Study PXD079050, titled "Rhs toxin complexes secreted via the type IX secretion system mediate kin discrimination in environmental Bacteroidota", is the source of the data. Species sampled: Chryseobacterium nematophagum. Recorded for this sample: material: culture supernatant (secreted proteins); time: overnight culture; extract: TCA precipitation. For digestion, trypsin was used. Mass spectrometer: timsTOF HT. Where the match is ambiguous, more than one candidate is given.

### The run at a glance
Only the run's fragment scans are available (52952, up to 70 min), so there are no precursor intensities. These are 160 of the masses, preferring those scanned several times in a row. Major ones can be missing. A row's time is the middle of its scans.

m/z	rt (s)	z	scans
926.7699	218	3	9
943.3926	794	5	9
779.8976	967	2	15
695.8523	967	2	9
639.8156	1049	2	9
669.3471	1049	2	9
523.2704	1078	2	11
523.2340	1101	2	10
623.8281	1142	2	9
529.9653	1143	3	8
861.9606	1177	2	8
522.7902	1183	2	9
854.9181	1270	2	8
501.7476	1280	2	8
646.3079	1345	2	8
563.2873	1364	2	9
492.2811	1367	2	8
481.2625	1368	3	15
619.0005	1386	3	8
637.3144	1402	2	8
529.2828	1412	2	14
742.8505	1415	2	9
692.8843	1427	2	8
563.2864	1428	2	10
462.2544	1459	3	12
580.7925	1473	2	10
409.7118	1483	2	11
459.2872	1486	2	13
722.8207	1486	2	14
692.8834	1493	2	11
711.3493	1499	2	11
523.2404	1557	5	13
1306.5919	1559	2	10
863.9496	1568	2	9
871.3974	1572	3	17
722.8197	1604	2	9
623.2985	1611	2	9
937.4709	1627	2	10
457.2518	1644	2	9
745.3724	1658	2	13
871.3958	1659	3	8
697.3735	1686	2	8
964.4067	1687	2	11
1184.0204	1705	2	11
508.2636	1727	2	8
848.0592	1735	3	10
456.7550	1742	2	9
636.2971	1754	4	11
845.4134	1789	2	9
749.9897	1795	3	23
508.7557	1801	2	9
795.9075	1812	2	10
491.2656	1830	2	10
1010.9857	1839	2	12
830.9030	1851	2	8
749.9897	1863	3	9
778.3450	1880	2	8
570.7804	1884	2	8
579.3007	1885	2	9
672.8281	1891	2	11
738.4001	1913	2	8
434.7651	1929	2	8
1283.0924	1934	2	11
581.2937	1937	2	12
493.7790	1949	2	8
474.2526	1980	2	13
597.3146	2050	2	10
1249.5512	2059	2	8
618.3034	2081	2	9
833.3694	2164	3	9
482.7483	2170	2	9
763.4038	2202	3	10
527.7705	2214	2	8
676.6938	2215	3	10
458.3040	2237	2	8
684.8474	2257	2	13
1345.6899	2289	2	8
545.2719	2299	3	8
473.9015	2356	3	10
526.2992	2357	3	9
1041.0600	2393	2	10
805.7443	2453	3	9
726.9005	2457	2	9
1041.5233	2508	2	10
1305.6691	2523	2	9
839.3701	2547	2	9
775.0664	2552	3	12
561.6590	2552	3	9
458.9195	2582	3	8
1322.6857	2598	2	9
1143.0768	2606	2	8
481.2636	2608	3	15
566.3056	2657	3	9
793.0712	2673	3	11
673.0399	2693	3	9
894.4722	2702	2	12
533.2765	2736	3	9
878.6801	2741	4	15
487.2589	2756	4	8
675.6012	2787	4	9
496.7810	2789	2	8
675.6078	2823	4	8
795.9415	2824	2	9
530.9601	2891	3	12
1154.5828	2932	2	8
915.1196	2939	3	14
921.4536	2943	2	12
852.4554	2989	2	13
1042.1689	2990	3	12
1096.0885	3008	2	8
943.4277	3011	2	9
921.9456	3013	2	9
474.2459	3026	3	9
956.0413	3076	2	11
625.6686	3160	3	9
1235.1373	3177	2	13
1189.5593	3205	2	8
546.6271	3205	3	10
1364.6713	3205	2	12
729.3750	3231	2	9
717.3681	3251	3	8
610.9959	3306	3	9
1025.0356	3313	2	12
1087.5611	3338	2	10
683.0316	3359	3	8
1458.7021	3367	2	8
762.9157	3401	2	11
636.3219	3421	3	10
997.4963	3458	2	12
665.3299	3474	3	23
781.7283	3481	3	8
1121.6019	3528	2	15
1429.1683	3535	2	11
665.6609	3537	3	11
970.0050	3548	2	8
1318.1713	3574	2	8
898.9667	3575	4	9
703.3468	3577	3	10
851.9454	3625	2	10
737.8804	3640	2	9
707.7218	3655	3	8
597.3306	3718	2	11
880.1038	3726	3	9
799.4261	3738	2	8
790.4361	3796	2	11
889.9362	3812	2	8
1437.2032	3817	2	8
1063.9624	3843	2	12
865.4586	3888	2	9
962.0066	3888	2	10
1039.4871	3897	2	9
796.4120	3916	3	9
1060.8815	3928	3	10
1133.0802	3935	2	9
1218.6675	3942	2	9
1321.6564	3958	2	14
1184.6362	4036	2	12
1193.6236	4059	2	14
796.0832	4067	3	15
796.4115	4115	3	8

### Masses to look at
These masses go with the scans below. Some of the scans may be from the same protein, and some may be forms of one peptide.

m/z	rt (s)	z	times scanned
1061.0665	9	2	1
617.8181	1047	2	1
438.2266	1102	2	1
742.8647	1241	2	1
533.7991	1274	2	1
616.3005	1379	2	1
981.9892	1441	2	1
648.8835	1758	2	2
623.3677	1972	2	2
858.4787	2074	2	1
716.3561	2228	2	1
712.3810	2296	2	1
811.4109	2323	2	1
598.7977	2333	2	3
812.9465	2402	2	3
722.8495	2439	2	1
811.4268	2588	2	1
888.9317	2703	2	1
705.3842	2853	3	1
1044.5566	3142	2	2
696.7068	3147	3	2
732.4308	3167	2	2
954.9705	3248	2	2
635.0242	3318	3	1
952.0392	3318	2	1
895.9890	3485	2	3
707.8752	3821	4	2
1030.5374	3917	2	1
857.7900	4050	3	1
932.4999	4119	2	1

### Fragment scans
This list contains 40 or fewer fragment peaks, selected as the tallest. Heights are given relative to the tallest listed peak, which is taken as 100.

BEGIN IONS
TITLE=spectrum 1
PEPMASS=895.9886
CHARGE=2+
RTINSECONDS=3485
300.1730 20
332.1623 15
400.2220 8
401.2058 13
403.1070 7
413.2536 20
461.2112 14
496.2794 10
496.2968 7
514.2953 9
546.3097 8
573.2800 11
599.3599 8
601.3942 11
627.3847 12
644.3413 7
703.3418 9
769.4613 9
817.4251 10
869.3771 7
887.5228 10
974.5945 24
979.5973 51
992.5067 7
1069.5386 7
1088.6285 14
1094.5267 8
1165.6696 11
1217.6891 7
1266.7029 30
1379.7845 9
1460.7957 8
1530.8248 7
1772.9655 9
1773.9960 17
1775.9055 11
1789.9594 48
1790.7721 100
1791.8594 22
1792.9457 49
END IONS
Peak labels: y8 = 974.59, b3 = 332.16, b4 = 461.21, y9 = 1088.63, y5 = 601.39, b6 = 703.34, y10 = 1217.69, y13 = 1530.82
Peptide: M[+15.9949]LAELENPYILLVEK
Est. probability: 99%

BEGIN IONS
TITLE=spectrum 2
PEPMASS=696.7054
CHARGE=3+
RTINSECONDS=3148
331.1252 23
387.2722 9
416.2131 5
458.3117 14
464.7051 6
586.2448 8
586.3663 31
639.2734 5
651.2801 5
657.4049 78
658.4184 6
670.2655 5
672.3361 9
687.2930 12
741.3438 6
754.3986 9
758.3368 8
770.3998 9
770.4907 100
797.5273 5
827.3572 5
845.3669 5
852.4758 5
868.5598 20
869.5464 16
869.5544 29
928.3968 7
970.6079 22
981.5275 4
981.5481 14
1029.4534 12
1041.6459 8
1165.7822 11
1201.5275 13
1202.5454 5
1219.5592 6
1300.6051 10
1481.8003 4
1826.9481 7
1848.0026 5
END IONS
Peak labels: y7 = 770.49, y6 = 657.40, y5 = 586.37, y8 = 869.55, b3 = 331.13, y9 = 970.61, y4 = 458.31, b13-H2O = 1201.53, b11-H2O = 1029.45, b7 = 687.29, b14-H2O = 1300.61, y3 = 387.27, y10 = 1041.65, b10-H2O = 928.40, b13 = 1219.56, b7-NH3 = 670.27, b9-H2O = 827.36, b9 = 845.37
Peptide: TNDIAGDGTTTATVLAQAIVR
Est. probability: 99%

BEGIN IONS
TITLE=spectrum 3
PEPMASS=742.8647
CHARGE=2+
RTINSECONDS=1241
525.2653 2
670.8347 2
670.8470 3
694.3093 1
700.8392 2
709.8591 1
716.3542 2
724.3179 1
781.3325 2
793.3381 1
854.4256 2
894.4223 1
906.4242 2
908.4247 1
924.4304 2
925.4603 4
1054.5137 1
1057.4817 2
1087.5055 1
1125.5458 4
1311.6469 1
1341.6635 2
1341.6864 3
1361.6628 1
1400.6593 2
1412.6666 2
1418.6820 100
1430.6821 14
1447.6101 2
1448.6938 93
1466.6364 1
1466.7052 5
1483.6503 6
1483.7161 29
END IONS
Peak labels: no ion series assigned
Peptide: unassigned

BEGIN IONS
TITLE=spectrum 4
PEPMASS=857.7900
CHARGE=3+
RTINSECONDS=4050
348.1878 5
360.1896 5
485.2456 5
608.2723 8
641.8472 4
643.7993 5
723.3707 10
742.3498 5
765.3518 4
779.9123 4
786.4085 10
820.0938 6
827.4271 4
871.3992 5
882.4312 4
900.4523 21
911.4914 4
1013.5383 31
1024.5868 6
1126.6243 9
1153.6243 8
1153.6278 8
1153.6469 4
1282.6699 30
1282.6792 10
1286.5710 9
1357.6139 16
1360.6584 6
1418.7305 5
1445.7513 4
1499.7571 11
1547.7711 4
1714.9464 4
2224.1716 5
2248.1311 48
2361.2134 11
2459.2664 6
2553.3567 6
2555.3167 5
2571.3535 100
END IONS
Peak labels: p = 2571.35, y19 = 2248.13, y9 = 1013.54, b11 = 1282.67, y8 = 900.45, y20 = 2361.21, y7 = 786.41, y10 = 1126.62, b10 = 1153.62, b9 = 1024.59, y21+++ = 820.09, y12 = 1418.73, b19 = 2224.17, y3 = 348.19, y4 = 485.25, b8 = 911.49, y13 = 1547.77
Peptide: IPLPQFQSLEEYIINSTIHSNK
Est. probability: 99%

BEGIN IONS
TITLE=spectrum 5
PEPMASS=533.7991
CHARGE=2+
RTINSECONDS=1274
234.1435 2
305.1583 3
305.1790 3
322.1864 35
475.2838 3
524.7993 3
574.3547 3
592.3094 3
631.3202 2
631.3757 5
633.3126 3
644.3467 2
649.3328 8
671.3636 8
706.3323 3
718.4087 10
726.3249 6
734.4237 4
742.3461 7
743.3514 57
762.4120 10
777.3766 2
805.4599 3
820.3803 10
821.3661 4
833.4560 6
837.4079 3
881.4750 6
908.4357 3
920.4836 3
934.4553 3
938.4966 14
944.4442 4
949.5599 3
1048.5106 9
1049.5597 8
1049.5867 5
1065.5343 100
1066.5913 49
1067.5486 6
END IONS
Peak labels: p = 1066.59, y10 = 938.50, b8 = 762.41, y8 = 718.41, b7 = 649.33, b9 = 833.46, y9 = 881.48, y7 = 631.38, a8 = 734.42, y3 = 305.18, b10 = 920.48, y5 = 475.28, b6 = 592.31, y6 = 574.35, p-H2O++ = 524.80, a9 = 805.46, b7-H2O = 631.32, y2 = 234.14
Peptide: KGYSGVGIASK
Est. probability: 99%

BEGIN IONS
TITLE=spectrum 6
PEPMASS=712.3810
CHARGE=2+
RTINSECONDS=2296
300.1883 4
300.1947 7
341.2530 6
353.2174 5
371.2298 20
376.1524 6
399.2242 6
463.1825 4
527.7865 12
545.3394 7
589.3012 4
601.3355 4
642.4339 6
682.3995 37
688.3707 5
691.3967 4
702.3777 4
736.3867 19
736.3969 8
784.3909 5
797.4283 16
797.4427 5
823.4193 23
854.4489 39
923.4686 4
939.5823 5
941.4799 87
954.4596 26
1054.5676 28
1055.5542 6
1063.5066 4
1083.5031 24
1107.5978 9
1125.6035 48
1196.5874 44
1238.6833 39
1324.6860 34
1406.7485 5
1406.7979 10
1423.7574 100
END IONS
Peak labels: p = 1423.76, y10 = 1196.59, y11 = 1324.69, y8 = 954.46, y9 = 1083.50, y7 = 823.42, int(KLE) = 371.23, y6 = 736.39, int(PYD) = 376.15, b3 = 341.25, int(KLE-H2O) = 353.22, b6 = 688.37, b5 = 601.34, b9 = 1063.51, int(SPYD) = 463.18
Peptide: VKLEMSPYDLTK
Est. probability: 99%

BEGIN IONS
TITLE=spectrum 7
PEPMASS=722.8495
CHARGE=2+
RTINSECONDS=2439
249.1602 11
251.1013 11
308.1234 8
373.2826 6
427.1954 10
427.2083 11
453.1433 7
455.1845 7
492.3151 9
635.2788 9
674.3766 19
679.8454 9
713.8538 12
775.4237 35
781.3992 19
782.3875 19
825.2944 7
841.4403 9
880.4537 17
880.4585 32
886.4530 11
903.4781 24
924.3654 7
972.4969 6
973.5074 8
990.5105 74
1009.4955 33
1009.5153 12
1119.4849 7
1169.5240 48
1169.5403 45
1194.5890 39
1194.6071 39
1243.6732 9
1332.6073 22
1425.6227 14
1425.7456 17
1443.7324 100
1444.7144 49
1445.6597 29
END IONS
Peak labels: y9 = 990.51, y11 = 1194.61, y7 = 775.42, y8 = 903.48, y6 = 674.38, p-H2O++ = 713.85, y8-NH3 = 886.45, b2 = 251.10, a4 = 427.20, b3 = 308.12, y9-H2O 13C = 973.51, b4 = 455.18, y9-H2O = 972.50, y3 = 373.28
Peptide: SYGFSQTGEDLLK
Est. probability: 99%

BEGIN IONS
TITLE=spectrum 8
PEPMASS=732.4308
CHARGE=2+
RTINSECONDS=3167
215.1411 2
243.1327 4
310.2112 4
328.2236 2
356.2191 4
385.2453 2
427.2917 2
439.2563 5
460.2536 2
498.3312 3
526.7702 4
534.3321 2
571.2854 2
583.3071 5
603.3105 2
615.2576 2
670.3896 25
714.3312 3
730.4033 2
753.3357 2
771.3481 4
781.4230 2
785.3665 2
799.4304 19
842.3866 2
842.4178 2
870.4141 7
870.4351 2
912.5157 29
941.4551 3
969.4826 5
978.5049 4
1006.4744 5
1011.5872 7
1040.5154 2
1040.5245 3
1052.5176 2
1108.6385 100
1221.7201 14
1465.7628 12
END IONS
Peak labels: y11 = 1108.64, y9 = 912.52, y7 = 670.39, y8 = 799.43, y12 = 1221.72, y10 = 1011.59, int(PVLE) = 439.26, b2 = 243.13, int(LPV) = 310.21, b3 = 356.22, y5 = 460.25, a3 = 328.22, y8-H2O = 781.42, a2 = 215.14, b5-H2O = 534.33
Peptide: ELLPVLEPIAQGGK
Est. probability: 99%

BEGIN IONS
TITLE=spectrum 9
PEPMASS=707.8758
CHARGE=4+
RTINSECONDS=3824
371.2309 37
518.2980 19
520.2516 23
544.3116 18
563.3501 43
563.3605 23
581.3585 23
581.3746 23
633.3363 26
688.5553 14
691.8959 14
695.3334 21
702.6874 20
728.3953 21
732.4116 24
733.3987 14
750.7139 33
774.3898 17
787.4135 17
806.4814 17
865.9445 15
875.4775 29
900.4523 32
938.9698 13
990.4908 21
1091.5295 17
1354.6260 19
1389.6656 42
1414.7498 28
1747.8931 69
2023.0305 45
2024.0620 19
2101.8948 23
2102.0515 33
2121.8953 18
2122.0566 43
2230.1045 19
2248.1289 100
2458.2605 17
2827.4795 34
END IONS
Peak labels: y19 = 2248.13, y15 = 1747.89, y17 = 2023.03, b5-H2O = 563.35, b3 = 371.23, y8 = 900.45, p++ = 1414.75, b5 = 581.36, y19-H2O = 2230.10, y13++ = 774.39, y21 = 2458.26, b7 = 806.48, y15-NH3++ = 865.94
Peptide: EKIPLPQFQSLEEYIINSTIHSNK
Est. probability: 90%

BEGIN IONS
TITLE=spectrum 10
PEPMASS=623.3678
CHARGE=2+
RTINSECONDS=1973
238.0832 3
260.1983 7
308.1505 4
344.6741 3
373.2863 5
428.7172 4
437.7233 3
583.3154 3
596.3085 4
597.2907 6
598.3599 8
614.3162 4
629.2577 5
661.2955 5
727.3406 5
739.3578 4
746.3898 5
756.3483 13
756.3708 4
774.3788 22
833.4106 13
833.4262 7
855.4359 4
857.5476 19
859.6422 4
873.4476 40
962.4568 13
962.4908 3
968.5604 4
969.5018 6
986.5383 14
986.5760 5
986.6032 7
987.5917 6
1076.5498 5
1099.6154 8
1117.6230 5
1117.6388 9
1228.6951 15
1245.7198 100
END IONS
Peak labels: p = 1245.72, b8 = 873.45, b7 = 774.38, y8 = 857.55, b9 = 986.54, b10 = 1099.62, y2 = 260.20, b9-NH3 = 969.50, b6 = 661.30, y10 = 1117.62, y3 = 373.29, a7 = 746.39, y9 = 986.58, b7-H2O = 756.37, b8-H2O = 855.44, y9-H2O = 968.56, b8-NH3++ = 428.72
Peptide: KMENGTLVIIK
Est. probability: 99%

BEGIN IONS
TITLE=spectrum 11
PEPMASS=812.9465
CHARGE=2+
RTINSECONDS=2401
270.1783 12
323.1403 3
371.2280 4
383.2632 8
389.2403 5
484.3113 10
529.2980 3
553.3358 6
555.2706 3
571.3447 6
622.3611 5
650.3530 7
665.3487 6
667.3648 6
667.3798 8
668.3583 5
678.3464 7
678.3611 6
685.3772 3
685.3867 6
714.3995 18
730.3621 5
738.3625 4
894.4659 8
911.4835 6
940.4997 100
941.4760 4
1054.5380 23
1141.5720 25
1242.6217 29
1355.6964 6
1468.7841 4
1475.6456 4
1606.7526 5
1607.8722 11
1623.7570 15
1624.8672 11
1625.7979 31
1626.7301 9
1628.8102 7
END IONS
Peak labels: y8 = 940.50, y11 = 1242.62, y10 = 1141.57, y9 = 1054.54, y6 = 714.40, b3 = 270.18, p = 1624.87, b5 = 484.31, b9-NH3 = 894.47, b4 = 383.26, b7-H2O = 667.38, int(PEPEVL) = 665.35, b6 = 571.34, b6-H2O = 553.34, b9 = 911.48, b7 = 685.39, y12++ = 678.36, y12 = 1355.70, y3 = 389.24, b7-NH3 = 668.36, y3-H2O = 371.23, y13 = 1468.78
Peptide: GVIITSNPEPEVLEK
Est. probability: 99%

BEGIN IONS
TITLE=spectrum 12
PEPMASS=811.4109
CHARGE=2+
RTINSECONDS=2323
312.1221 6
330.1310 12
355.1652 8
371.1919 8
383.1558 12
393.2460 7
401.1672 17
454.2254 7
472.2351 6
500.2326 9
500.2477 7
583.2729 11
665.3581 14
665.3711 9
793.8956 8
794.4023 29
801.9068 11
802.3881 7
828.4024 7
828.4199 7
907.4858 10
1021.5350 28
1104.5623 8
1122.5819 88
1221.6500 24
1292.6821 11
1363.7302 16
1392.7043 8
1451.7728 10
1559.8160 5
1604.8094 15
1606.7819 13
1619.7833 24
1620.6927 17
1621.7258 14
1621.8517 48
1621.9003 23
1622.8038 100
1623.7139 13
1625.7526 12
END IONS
Peak labels: y10 = 1122.58, y7 = 794.40, y9 = 1021.54, y11 = 1221.65, b4 = 401.17, y13 = 1363.73, y6 = 665.36, b3 = 330.13, b4-H2O = 383.16, y12 = 1292.68, b6-H2O = 583.27, y8 = 907.49, b5 = 500.23, int(EAAV) = 371.19, y10-H2O = 1104.56, y3 = 393.25, p-H2O++ = 802.39, b8 = 828.40, b3-H2O = 312.12
Peptide: EEAAVTNLENGTFVK
Est. probability: 99%

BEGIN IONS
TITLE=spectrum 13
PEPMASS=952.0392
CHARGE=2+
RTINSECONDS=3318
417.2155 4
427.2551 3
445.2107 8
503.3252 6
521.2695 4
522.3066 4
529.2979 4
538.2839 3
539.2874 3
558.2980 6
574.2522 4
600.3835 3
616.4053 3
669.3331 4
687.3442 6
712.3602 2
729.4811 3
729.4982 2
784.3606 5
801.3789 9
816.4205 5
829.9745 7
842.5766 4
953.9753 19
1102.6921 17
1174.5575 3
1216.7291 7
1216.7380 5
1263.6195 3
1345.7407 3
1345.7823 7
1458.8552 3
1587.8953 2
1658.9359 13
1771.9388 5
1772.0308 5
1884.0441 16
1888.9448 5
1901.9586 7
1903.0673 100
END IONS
Peak labels: p = 1903.07, y9 = 1102.69, y14 = 1658.94, b7 = 801.38, b4 = 445.21, y14++ = 829.97, y10 = 1216.73, y11 = 1345.78, b6 = 687.34, b5 = 558.30, y4 = 503.33, y15 = 1772.03, b7-NH3 = 784.36, b6-H2O = 669.33, y7 = 842.58, a4 = 417.22, y12 = 1458.86, y6 = 729.48, y5 = 616.41, int(LAEL) = 427.26, y13 = 1587.90
Peptide: MLAELENPYILLVEKK
Est. probability: 99%

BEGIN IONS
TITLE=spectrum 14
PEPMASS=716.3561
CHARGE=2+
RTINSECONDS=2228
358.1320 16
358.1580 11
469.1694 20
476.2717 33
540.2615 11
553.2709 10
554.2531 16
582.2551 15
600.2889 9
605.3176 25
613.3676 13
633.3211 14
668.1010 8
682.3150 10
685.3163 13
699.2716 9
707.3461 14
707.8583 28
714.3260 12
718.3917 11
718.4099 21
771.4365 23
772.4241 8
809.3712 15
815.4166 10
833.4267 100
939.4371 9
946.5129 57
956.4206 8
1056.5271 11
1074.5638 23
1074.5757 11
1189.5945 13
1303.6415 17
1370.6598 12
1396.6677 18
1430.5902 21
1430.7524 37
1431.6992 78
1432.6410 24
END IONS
Peak labels: y7 = 833.43, p = 1431.70, y8 = 946.51, y4 = 476.27, y5 = 605.32, y9 = 1074.56, b5-NH3 = 469.17, y11 = 1303.64, b4 = 358.13, b6-NH3 = 582.26, b8-H2O = 809.37, p-H2O++ = 707.35, y10 = 1189.59, int(DIE) = 358.16, y6 = 718.39, y7-H2O = 815.42, b9 = 956.42
Peptide: AGNDQIDIESLEK
Est. probability: 99%

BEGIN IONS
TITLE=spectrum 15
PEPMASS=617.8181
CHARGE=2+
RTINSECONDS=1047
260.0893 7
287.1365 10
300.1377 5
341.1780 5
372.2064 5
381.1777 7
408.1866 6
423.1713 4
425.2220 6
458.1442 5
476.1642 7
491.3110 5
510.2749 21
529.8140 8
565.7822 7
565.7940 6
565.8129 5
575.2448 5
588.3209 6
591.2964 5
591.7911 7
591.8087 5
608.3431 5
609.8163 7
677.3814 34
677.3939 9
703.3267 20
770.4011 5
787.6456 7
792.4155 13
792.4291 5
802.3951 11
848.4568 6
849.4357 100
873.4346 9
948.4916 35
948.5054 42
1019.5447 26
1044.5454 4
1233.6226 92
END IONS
Peak labels: y8 = 849.44, y9 = 948.51, y6 = 677.38, y10 = 1019.54, y10++ = 510.27, y7 = 792.42, b3 = 287.14, int(GDS) = 260.09, y8++ = 425.22, y11-NH3++ = 565.79
Peptide: SQAVGDSTDKVK
Est. probability: 90%

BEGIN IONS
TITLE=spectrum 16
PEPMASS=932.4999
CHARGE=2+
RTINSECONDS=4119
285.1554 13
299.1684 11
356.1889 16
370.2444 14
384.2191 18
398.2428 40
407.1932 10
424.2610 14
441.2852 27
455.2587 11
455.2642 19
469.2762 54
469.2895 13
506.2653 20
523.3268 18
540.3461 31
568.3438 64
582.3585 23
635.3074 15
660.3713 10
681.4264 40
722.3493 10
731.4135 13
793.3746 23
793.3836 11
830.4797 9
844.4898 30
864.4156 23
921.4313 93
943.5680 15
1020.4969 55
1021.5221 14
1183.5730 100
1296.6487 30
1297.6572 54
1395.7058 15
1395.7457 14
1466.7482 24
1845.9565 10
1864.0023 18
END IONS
Peak labels: y11 = 1183.57, y9 = 921.43, b7 = 568.34, y10 = 1020.50, b6 = 469.28, b8 = 681.43, b5 = 398.24, a7 = 540.35, y12 = 1296.65, b9 = 844.49, y14 = 1466.75, y7 = 793.37, y8 = 864.42, y4 = 506.27, b10 = 943.57, y13 = 1395.71, y5 = 635.31, a5 = 370.24, int(AGGV) = 285.16, b4 = 299.17, y3 = 407.19, y6 = 722.35
Peptide: LAGGVAVLYVGAASEVEMK
Est. probability: 99%

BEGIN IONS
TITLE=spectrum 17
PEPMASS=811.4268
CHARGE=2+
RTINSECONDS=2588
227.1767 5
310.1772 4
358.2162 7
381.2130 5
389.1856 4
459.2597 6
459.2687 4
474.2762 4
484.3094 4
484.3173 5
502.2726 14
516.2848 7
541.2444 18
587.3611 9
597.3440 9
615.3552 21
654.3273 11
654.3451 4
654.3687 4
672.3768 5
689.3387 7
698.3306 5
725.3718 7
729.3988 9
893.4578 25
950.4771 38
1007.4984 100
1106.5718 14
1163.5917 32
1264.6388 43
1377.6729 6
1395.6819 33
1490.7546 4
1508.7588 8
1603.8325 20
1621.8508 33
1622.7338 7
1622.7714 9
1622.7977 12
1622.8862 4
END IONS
Peak labels: y10 = 1007.50, y13 = 1264.64, y9 = 950.48, p = 1621.85, y14 = 1395.68, y12 = 1163.59, y8 = 893.46, b6 = 615.36, y4 = 541.24, y11 = 1106.57, y5 = 654.33, a6 = 587.36, b6-H2O = 597.34, b8 = 729.40, y15 = 1508.76, y6 = 725.37, y14-H2O++ = 689.34, b5 = 516.28, b3 = 358.22, b4 = 459.26, y14-H2O = 1377.67, b2 = 227.18, y3 = 381.21, b7 = 672.38, y2 = 310.18, b7-H2O = 654.37, y15-H2O = 1490.75, int(MTGV) = 389.19
Peptide: ILMTGVGGPAAIC[+57.0215]AYK
Est. probability: 99%

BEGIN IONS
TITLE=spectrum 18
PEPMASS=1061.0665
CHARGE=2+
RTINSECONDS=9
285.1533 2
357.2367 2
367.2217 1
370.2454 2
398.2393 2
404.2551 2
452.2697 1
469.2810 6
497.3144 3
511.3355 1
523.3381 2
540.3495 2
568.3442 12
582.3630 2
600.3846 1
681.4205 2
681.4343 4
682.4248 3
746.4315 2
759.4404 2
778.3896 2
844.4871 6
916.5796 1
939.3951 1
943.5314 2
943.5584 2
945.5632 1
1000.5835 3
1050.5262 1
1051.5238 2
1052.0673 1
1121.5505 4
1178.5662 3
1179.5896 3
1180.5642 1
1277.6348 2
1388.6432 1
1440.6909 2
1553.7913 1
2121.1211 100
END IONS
Against scan 16, this peptide measures about 257.13 Da heavier. Recurring here: scan 16's b5, b6, b7, b8, b9 and b10. Shifted by that mass: scan 16's y7 to 1050.53 (y9 here), y8 to 1121.55 (y10 here), y9 to 1178.57 (y11 here), y10 to 1277.63 (y12 here), y11 to 1440.69 (y13 here).
Peak labels: p = 2121.12, b7 = 568.34, b9 = 844.49, b6 = 469.28, y10 = 1121.55, b8 = 681.43, y11 = 1178.57, b11 = 1000.58, y13 = 1440.69, int(AGGV) = 285.15, a5 = 370.25, b10 = 943.56, b5 = 398.24, a7 = 540.35, y3 = 404.26, y9 13C = 1051.52, y12 = 1277.63, p-H2O++ = 1052.07, y9 = 1050.53, y14 = 1553.79
Peptide: LAGGVAVLYVGAASEVEMKEK
Est. probability: 90%

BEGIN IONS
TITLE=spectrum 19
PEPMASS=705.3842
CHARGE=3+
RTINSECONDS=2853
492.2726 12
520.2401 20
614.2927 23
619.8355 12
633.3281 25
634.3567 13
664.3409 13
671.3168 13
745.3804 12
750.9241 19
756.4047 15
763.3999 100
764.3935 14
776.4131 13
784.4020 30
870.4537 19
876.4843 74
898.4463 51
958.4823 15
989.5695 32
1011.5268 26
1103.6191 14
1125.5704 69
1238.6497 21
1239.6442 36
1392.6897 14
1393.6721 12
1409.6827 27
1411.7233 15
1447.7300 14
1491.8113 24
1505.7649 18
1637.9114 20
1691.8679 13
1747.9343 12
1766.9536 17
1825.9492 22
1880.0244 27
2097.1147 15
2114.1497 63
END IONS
Peak labels: y6 = 763.40, y7 = 876.48, b10 = 1125.57, b8 = 898.45, y8 = 989.57, b7 = 784.40, y16 = 1880.02, b9 = 1011.53, b5 = 614.29, b11 = 1238.65, int(EDKF) = 520.24, y14 = 1637.91, y13++ = 750.92, a8 = 870.45, y15 = 1766.95, a7 = 756.40, y9 = 1103.62, b6 = 671.32, y5 = 634.36, y6-H2O = 745.38, b11++ = 619.84
Peptide: AYLEHGINLNLIEDKFPK
Est. probability: 99%

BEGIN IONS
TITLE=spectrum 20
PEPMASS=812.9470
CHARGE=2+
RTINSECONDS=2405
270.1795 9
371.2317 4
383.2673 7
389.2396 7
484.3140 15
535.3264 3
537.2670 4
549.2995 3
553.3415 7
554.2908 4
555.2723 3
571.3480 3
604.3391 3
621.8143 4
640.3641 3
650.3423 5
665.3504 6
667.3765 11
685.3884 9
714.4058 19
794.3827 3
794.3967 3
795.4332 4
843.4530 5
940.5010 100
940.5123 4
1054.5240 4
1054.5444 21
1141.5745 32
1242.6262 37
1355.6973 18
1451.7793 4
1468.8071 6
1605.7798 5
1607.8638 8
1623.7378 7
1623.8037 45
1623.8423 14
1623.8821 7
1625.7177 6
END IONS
Same precursor as scan 11 and at about the same time. Shared peaks include that scan's y3, y6, y8, y9, y10, y11, y12 and y13.
Peak labels: y8 = 940.50, y11 = 1242.63, y10 = 1141.57, y9 = 1054.54, y6 = 714.41, y12 = 1355.70, b5 = 484.31, b7-H2O = 667.38, b7 = 685.39, b3 = 270.18, b4 = 383.27, b6-H2O = 553.34, y3 = 389.24, y13 = 1468.81, int(PEPEVL) = 665.35, y7 = 843.45, y11++ = 621.81, y3-H2O = 371.23, y13-NH3 = 1451.78, b6 = 571.35
Peptide: GVIITSNPEPEVLEK
Est. probability: 99%

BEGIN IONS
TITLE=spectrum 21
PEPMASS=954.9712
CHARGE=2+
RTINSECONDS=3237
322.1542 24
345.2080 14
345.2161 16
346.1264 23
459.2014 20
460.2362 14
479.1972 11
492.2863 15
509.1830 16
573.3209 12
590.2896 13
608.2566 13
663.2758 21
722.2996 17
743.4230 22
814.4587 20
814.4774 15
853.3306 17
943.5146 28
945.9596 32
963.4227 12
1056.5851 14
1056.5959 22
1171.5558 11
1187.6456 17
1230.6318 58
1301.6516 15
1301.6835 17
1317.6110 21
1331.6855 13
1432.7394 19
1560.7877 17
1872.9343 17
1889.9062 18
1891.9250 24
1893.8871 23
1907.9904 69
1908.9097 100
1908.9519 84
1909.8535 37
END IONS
Peak labels: p-H2O++ = 945.96, y9 = 943.51, b3 = 346.13, y10 = 1056.60, y7 = 743.42, y8 = 814.46, b6 = 722.30, b7 = 853.33, y12 = 1301.68, y11 = 1187.65, y3 = 345.22, b4 = 509.18, y4 = 460.24, b5 = 608.26, y5 = 573.32
Peptide: TDEYVNMLEAGIIDPTK
Est. probability: 99%
Further peaks fit a co-eluting peptide: WYQTTPDNLEAVMTLK, 2+, precursor 955.47. Ions: y4 = 492.29, y12 = 1331.69, y13 = 1432.74, y14 = 1560.79

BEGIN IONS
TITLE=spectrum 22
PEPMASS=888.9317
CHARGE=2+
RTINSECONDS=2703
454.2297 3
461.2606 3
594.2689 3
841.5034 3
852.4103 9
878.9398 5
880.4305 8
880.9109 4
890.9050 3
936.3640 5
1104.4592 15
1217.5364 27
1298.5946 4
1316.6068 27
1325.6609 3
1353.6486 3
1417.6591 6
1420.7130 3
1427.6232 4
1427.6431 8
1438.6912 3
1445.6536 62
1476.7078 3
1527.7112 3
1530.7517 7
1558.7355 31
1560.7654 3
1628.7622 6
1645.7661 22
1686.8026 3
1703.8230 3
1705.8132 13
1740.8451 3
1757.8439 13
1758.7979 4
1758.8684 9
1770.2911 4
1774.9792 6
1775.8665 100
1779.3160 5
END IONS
Peak labels: b13 = 1445.65, b14 = 1558.74, b11 = 1217.54, b12 = 1316.61, b15 = 1645.77, b10 = 1104.46, b13-H2O = 1427.64, a13 = 1417.66, b8 = 936.36, b12-H2O = 1298.59, y8 = 841.50, y4 = 461.26
Peptide: EAVHSDHC[+57.0215]PALVELSL
Est. probability: 45%
Runners-up: EAVHSDHC[+57.0215]PALVELSI, 45%

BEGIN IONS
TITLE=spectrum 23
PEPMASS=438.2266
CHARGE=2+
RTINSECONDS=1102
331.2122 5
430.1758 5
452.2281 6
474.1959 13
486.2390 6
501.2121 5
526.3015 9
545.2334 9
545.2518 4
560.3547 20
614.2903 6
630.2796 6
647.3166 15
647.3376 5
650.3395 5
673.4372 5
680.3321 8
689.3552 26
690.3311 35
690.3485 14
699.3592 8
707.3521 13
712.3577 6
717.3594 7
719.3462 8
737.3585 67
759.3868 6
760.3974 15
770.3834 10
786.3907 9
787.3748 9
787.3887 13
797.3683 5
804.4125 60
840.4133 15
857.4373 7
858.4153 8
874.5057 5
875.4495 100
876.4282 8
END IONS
Peak labels: p = 875.45, y7 = 804.41, y6-NH3 = 690.33, y6-H2O = 689.36, y6 = 707.35, y7-NH3 = 787.39, int(PGFGD) = 474.20, y7-H2O = 786.39, b6 = 545.23, y4-NH3 = 486.24, y5 = 650.34
Peptide: APGFGDRR
Est. probability: 85%

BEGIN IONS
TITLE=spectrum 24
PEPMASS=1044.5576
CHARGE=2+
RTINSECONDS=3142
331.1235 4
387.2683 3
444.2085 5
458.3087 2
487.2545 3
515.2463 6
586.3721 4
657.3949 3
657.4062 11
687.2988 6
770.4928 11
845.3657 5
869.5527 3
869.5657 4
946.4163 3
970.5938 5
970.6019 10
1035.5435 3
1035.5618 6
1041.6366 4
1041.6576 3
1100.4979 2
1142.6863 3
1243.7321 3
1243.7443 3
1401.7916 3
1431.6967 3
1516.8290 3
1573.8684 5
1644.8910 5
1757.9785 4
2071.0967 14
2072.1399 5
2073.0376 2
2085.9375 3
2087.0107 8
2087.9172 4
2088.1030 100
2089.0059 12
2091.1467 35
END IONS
The same neutral mass as scan 2, at another charge and at about the same time. The peaks in common include that scan's y3, y4, y5, y6, y7, y8, y9 and y10.
Peak labels: p = 2088.10, y6 = 657.41, y7 = 770.49, y9 = 970.60, b7 = 687.30, b5 = 515.25, y16 = 1573.87, b4 = 444.21, y17 = 1644.89, b9 = 845.37, b3 = 331.12, y10 = 1041.64, y5 = 586.37, y18 = 1757.98, y15 = 1516.83, y14 = 1401.79, y8 = 869.55, p-H2O++ = 1035.54, y12 = 1243.73, b10 = 946.42, b15 = 1431.70, y3 = 387.27, a5 = 487.25, y11 = 1142.69, y4 = 458.31, b12-H2O = 1100.50
Peptide: TNDIAGDGTTTATVLAQAIVR
Est. probability: 99%

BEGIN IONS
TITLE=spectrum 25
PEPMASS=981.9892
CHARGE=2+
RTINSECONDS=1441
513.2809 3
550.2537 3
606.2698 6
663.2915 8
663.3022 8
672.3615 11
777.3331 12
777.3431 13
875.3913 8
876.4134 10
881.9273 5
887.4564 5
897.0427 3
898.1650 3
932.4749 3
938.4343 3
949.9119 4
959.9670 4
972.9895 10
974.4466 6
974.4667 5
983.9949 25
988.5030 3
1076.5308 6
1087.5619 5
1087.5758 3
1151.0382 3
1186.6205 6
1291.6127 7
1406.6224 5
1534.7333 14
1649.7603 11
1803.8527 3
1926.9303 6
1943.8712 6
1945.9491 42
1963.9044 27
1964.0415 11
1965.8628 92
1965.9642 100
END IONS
Peak labels: y15 = 1534.73, y8 = 777.33, y16 = 1649.76, b6 = 672.36, y9 = 876.41, p-H2O++ = 972.99, y7 = 663.29, y13 = 1291.61, y6 = 606.27, y11 = 1076.53, b11 = 1186.62, y17++ = 881.93, b10 = 1087.56, y14 = 1406.62, b8 = 887.46, b9 = 988.50
Peptide: VTIDKDNTTVVNGGGEESK
Est. probability: 99%

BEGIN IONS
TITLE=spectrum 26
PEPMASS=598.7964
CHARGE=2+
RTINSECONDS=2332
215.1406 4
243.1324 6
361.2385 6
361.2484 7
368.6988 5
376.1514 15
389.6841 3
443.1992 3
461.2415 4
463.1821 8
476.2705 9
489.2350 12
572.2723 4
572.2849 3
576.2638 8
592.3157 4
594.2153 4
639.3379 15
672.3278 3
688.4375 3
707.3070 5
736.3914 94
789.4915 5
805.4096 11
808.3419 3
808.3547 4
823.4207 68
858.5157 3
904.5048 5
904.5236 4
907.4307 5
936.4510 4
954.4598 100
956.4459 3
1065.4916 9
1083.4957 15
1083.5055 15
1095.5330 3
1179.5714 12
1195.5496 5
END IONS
Against scan 6, the neutral mass is about 227.17 Da lighter. Shared peaks include scan 6's y6, y7, y8 and y9.
Peak labels: y8 = 954.46, y6 = 736.39, y7 = 823.42, int(PYD) = 376.15, y9 = 1083.51, y5 = 639.34, int(PYDL) = 489.24, y7-H2O = 805.41, y4 = 476.27, y9-H2O = 1065.49, int(SPYD) = 463.18, y3 = 361.25, b2 = 243.13, y6++ = 368.70, y8-H2O = 936.45, a2 = 215.14, b4-H2O = 443.20
Peptide: LEMSPYDLTK
Est. probability: 99%

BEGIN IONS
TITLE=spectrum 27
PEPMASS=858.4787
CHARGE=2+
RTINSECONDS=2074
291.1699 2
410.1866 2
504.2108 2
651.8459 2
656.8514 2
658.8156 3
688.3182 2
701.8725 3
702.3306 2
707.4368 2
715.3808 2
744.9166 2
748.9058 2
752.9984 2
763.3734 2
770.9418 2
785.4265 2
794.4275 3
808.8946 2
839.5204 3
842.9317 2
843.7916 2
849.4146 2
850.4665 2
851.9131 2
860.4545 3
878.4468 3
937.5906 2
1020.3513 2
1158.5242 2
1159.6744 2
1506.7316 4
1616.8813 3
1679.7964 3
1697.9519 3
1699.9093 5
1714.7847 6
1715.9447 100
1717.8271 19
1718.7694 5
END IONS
Peak labels: p = 1715.94, y15 = 1616.88, b8 = 878.45, y7-H2O = 707.44, b15++ = 785.43, y9 = 937.59, y3 = 291.17, b12++ = 656.85
Peptide: VELENGHVLIAHISGK
Est. probability: 90%

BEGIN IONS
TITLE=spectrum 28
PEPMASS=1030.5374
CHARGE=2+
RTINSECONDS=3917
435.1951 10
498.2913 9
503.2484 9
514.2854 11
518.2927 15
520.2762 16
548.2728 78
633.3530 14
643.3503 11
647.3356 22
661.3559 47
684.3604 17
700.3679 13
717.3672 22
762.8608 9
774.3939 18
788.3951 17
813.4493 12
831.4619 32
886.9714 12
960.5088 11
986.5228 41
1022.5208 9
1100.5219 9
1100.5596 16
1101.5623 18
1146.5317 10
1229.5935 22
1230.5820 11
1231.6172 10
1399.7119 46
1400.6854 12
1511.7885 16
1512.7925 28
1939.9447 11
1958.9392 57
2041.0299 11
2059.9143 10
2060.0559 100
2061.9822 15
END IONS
Peak labels: p = 2060.06, b5 = 548.27, b6 = 661.36, y12 = 1399.71, y8 = 986.52, b8 = 831.46, y13 = 1512.79, y5 = 647.34, y10 = 1229.59, y9 13C = 1101.56, y9 = 1100.56, a5 = 520.28, y4 = 518.29, y12++ = 700.37, y14++ = 813.45, y15++ = 886.97, b6-H2O = 643.35, b9 = 960.51, b4 = 435.20
Peptide: TDAFLLGLENPIEETLER
Est. probability: 99%

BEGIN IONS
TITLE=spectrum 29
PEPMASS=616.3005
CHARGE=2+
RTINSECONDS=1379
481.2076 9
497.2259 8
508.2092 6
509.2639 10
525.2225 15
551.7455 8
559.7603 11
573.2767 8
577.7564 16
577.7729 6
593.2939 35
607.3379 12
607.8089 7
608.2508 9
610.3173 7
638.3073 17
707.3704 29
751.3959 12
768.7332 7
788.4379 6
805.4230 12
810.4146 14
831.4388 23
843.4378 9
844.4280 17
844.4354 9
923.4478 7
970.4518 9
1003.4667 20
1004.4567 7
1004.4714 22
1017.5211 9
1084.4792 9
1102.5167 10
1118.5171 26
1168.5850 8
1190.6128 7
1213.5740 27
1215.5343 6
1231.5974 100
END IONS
Peak labels: p = 1231.60, y6 = 707.37, y9 = 1118.52, y8 = 1004.47, b5 = 638.31, b4 = 525.22, b6 = 751.40, y9++ = 559.76, y7 = 844.44, y4 = 481.21, a4 = 497.23, a5 = 610.32
Peptide: INC[+57.0215]HIISC[+57.0215]SK
Est. probability: 99%

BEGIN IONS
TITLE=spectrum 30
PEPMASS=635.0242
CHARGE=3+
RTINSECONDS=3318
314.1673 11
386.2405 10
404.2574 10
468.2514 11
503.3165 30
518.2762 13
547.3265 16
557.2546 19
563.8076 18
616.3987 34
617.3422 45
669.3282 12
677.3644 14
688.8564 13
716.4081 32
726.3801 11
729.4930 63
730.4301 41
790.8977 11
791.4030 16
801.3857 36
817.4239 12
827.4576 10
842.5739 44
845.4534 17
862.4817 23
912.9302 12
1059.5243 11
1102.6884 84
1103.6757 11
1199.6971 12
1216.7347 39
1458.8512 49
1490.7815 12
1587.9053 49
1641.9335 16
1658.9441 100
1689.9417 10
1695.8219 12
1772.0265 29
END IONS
Same neutral mass as scan 13, in a different charge state and at about the same time. Shared peaks include that scan's y6, y7, y9, y10, y12, y13, y14 and y15.
Peak labels: y14 = 1658.94, y9 = 1102.69, y6 = 729.49, y13 = 1587.91, y12 = 1458.85, y7 = 842.57, y10 = 1216.73, b7 = 801.39, y5 = 616.40, y4 = 503.32, y15 = 1772.03, y14-NH3 = 1641.93, y10-NH3 = 1199.70, b6-H2O = 669.33, y3-H2O = 386.24, y3 = 404.26
Peptide: MLAELENPYILLVEKK
Est. probability: 99%

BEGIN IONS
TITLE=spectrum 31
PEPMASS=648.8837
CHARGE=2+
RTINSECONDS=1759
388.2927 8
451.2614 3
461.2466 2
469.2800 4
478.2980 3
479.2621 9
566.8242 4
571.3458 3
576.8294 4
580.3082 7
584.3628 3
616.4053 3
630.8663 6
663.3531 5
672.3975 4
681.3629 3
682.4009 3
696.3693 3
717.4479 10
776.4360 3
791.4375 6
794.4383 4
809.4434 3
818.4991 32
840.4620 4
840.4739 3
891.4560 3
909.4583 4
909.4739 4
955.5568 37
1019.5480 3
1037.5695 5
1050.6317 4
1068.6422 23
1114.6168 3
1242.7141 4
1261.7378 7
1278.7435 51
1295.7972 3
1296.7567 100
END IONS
Peak labels: p = 1296.76, y8 = 955.56, y7 = 818.50, y9 = 1068.64, y6 = 717.45, b4 = 479.26, y3 = 388.29, b5 = 580.31, b9 = 1037.57, b6-H2O = 663.35, b7 = 794.44, y9-H2O = 1050.63, b10-H2O++ = 566.82, y8-H2O++ = 469.28, b8 = 909.47, b8-H2O = 891.46, y10++ = 584.36, b6 = 681.36, y5 = 616.41, b9-H2O = 1019.55, b7-H2O = 776.44, b4-H2O = 461.25
Peptide: EVLHTTLDKLK
Est. probability: 99%

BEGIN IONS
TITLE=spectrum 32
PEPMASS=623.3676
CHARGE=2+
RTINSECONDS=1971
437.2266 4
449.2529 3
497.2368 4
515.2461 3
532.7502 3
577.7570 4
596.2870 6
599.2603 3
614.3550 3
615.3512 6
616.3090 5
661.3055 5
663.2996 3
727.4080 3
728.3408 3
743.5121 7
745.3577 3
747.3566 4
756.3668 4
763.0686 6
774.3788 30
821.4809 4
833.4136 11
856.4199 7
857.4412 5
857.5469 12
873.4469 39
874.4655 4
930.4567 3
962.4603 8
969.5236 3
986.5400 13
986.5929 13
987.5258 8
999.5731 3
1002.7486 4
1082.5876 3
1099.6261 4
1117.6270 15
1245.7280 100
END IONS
Same precursor as scan 10 and at about the same time. The peaks in common include scan 10's b6, b7, b8, b9, b10, y8, y9 and y10.
Peak labels: p = 1245.73, b8 = 873.45, b7 = 774.38, y10 = 1117.63, b9 = 986.54, y9 = 986.59, y8 = 857.55, y7 = 743.51, b8-NH3 = 856.42, b6 = 661.31, b7-H2O = 756.37, b8++ = 437.23, b10 = 1099.63, b10-NH3 = 1082.59, p-H2O++ = 614.36, b9-NH3 = 969.52
Peptide: KMENGTLVIIK
Est. probability: 99%

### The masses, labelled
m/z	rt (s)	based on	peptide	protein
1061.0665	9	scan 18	LAGGVAVLYVGAASEVEMKEK	groL
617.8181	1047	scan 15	SQAVGDSTDKVK	groL
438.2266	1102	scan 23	APGFGDRR	groL
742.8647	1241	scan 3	unassigned	-
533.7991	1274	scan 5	KGYSGVGIASK	xth
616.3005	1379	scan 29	INC[+57.0215]HIISC[+57.0215]SK	ATP-grasp domain-containing protein (A0A3M7L972)
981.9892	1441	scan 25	VTIDKDNTTVVNGGGEESK	groL
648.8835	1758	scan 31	EVLHTTLDKLK	ATP-grasp domain-containing protein (A0A3M7L972)
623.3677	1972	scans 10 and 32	KMENGTLVIIK	Polyketide cyclase (A0A3M7L6S2)
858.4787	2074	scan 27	VELENGHVLIAHISGK	infA
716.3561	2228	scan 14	AGNDQIDIESLEK	xth
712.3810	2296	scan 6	VKLEMSPYDLTK	infA
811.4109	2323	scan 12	EEAAVTNLENGTFVK	DUF4468 domain-containing protein (A0A3M7LDC8)
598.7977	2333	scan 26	LEMSPYDLTK	infA
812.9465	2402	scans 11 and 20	GVIITSNPEPEVLEK	ATP-grasp domain-containing protein (A0A3M7L972)
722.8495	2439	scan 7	SYGFSQTGEDLLK	Polyketide cyclase (A0A3M7L6S2)
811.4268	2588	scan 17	ILMTGVGGPAAIC[+57.0215]AYK	ATP-grasp domain-containing protein (A0A3M7L972)
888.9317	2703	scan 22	EAVHSDHC[+57.0215]PALVELSL (I or L uncertain)	xth
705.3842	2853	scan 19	AYLEHGINLNLIEDKFPK	Polyketide cyclase (A0A3M7L6S2)
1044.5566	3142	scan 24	TNDIAGDGTTTATVLAQAIVR	groL
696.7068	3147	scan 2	TNDIAGDGTTTATVLAQAIVR	groL
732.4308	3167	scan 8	ELLPVLEPIAQGGK	groL
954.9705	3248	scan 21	TDEYVNMLEAGIIDPTK	groL
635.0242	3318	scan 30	MLAELENPYILLVEKK	groL
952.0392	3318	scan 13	MLAELENPYILLVEKK	groL
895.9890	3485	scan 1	M[+15.9949]LAELENPYILLVEK	groL
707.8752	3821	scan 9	EKIPLPQFQSLEEYIINSTIHSNK	ATP-grasp domain-containing protein (A0A3M7L972)
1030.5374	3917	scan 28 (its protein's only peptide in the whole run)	TDAFLLGLENPIEETLER	Isocitrate lyase/phosphoenolpyruvate mutase family protein (A0A3M7LBV3) (rests on one peptide)
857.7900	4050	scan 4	IPLPQFQSLEEYIINSTIHSNK	ATP-grasp domain-containing protein (A0A3M7L972)
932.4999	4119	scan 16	LAGGVAVLYVGAASEVEMK	groL

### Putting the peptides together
- Scans 1, 2, 8, 13, 15, 16, 18, 21, 23, 24, 25 and 30: 10 peptides of Chaperonin GroEL (groL, A0A3M7L5K1). These scans cover residues 80-100, 134-145, 211-226, 232-245, 278-285, 323-341, 372-392 and 482-498 of its 541 residues.
- Scans 4, 9, 11, 17, 20, 29 and 31: 6 peptides of ATP-grasp domain-containing protein (D1632_06535, A0A3M7L972). These scans cover residues 5-20, 97-117, 124-147 and 160-174 of its 328 residues.
- Scans 5, 14 and 22: 3 peptides of Exodeoxyribonuclease III (xth, A0A3M7L967). These scans cover residues 38-50, 63-73 and 239-254 of its 254 residues.
- Scans 6, 26 and 27: 3 peptides of Translation initiation factor IF-1 (infA, A0A3M7TCD8). These scans cover residues 24-39 and 53-64 of its 71 residues.
- Scans 7, 10, 19 and 32: 3 peptides of Polyketide cyclase (D1632_11700, A0A3M7L6S2). These scans cover residues 89-112 and 130-147 of its 148 residues.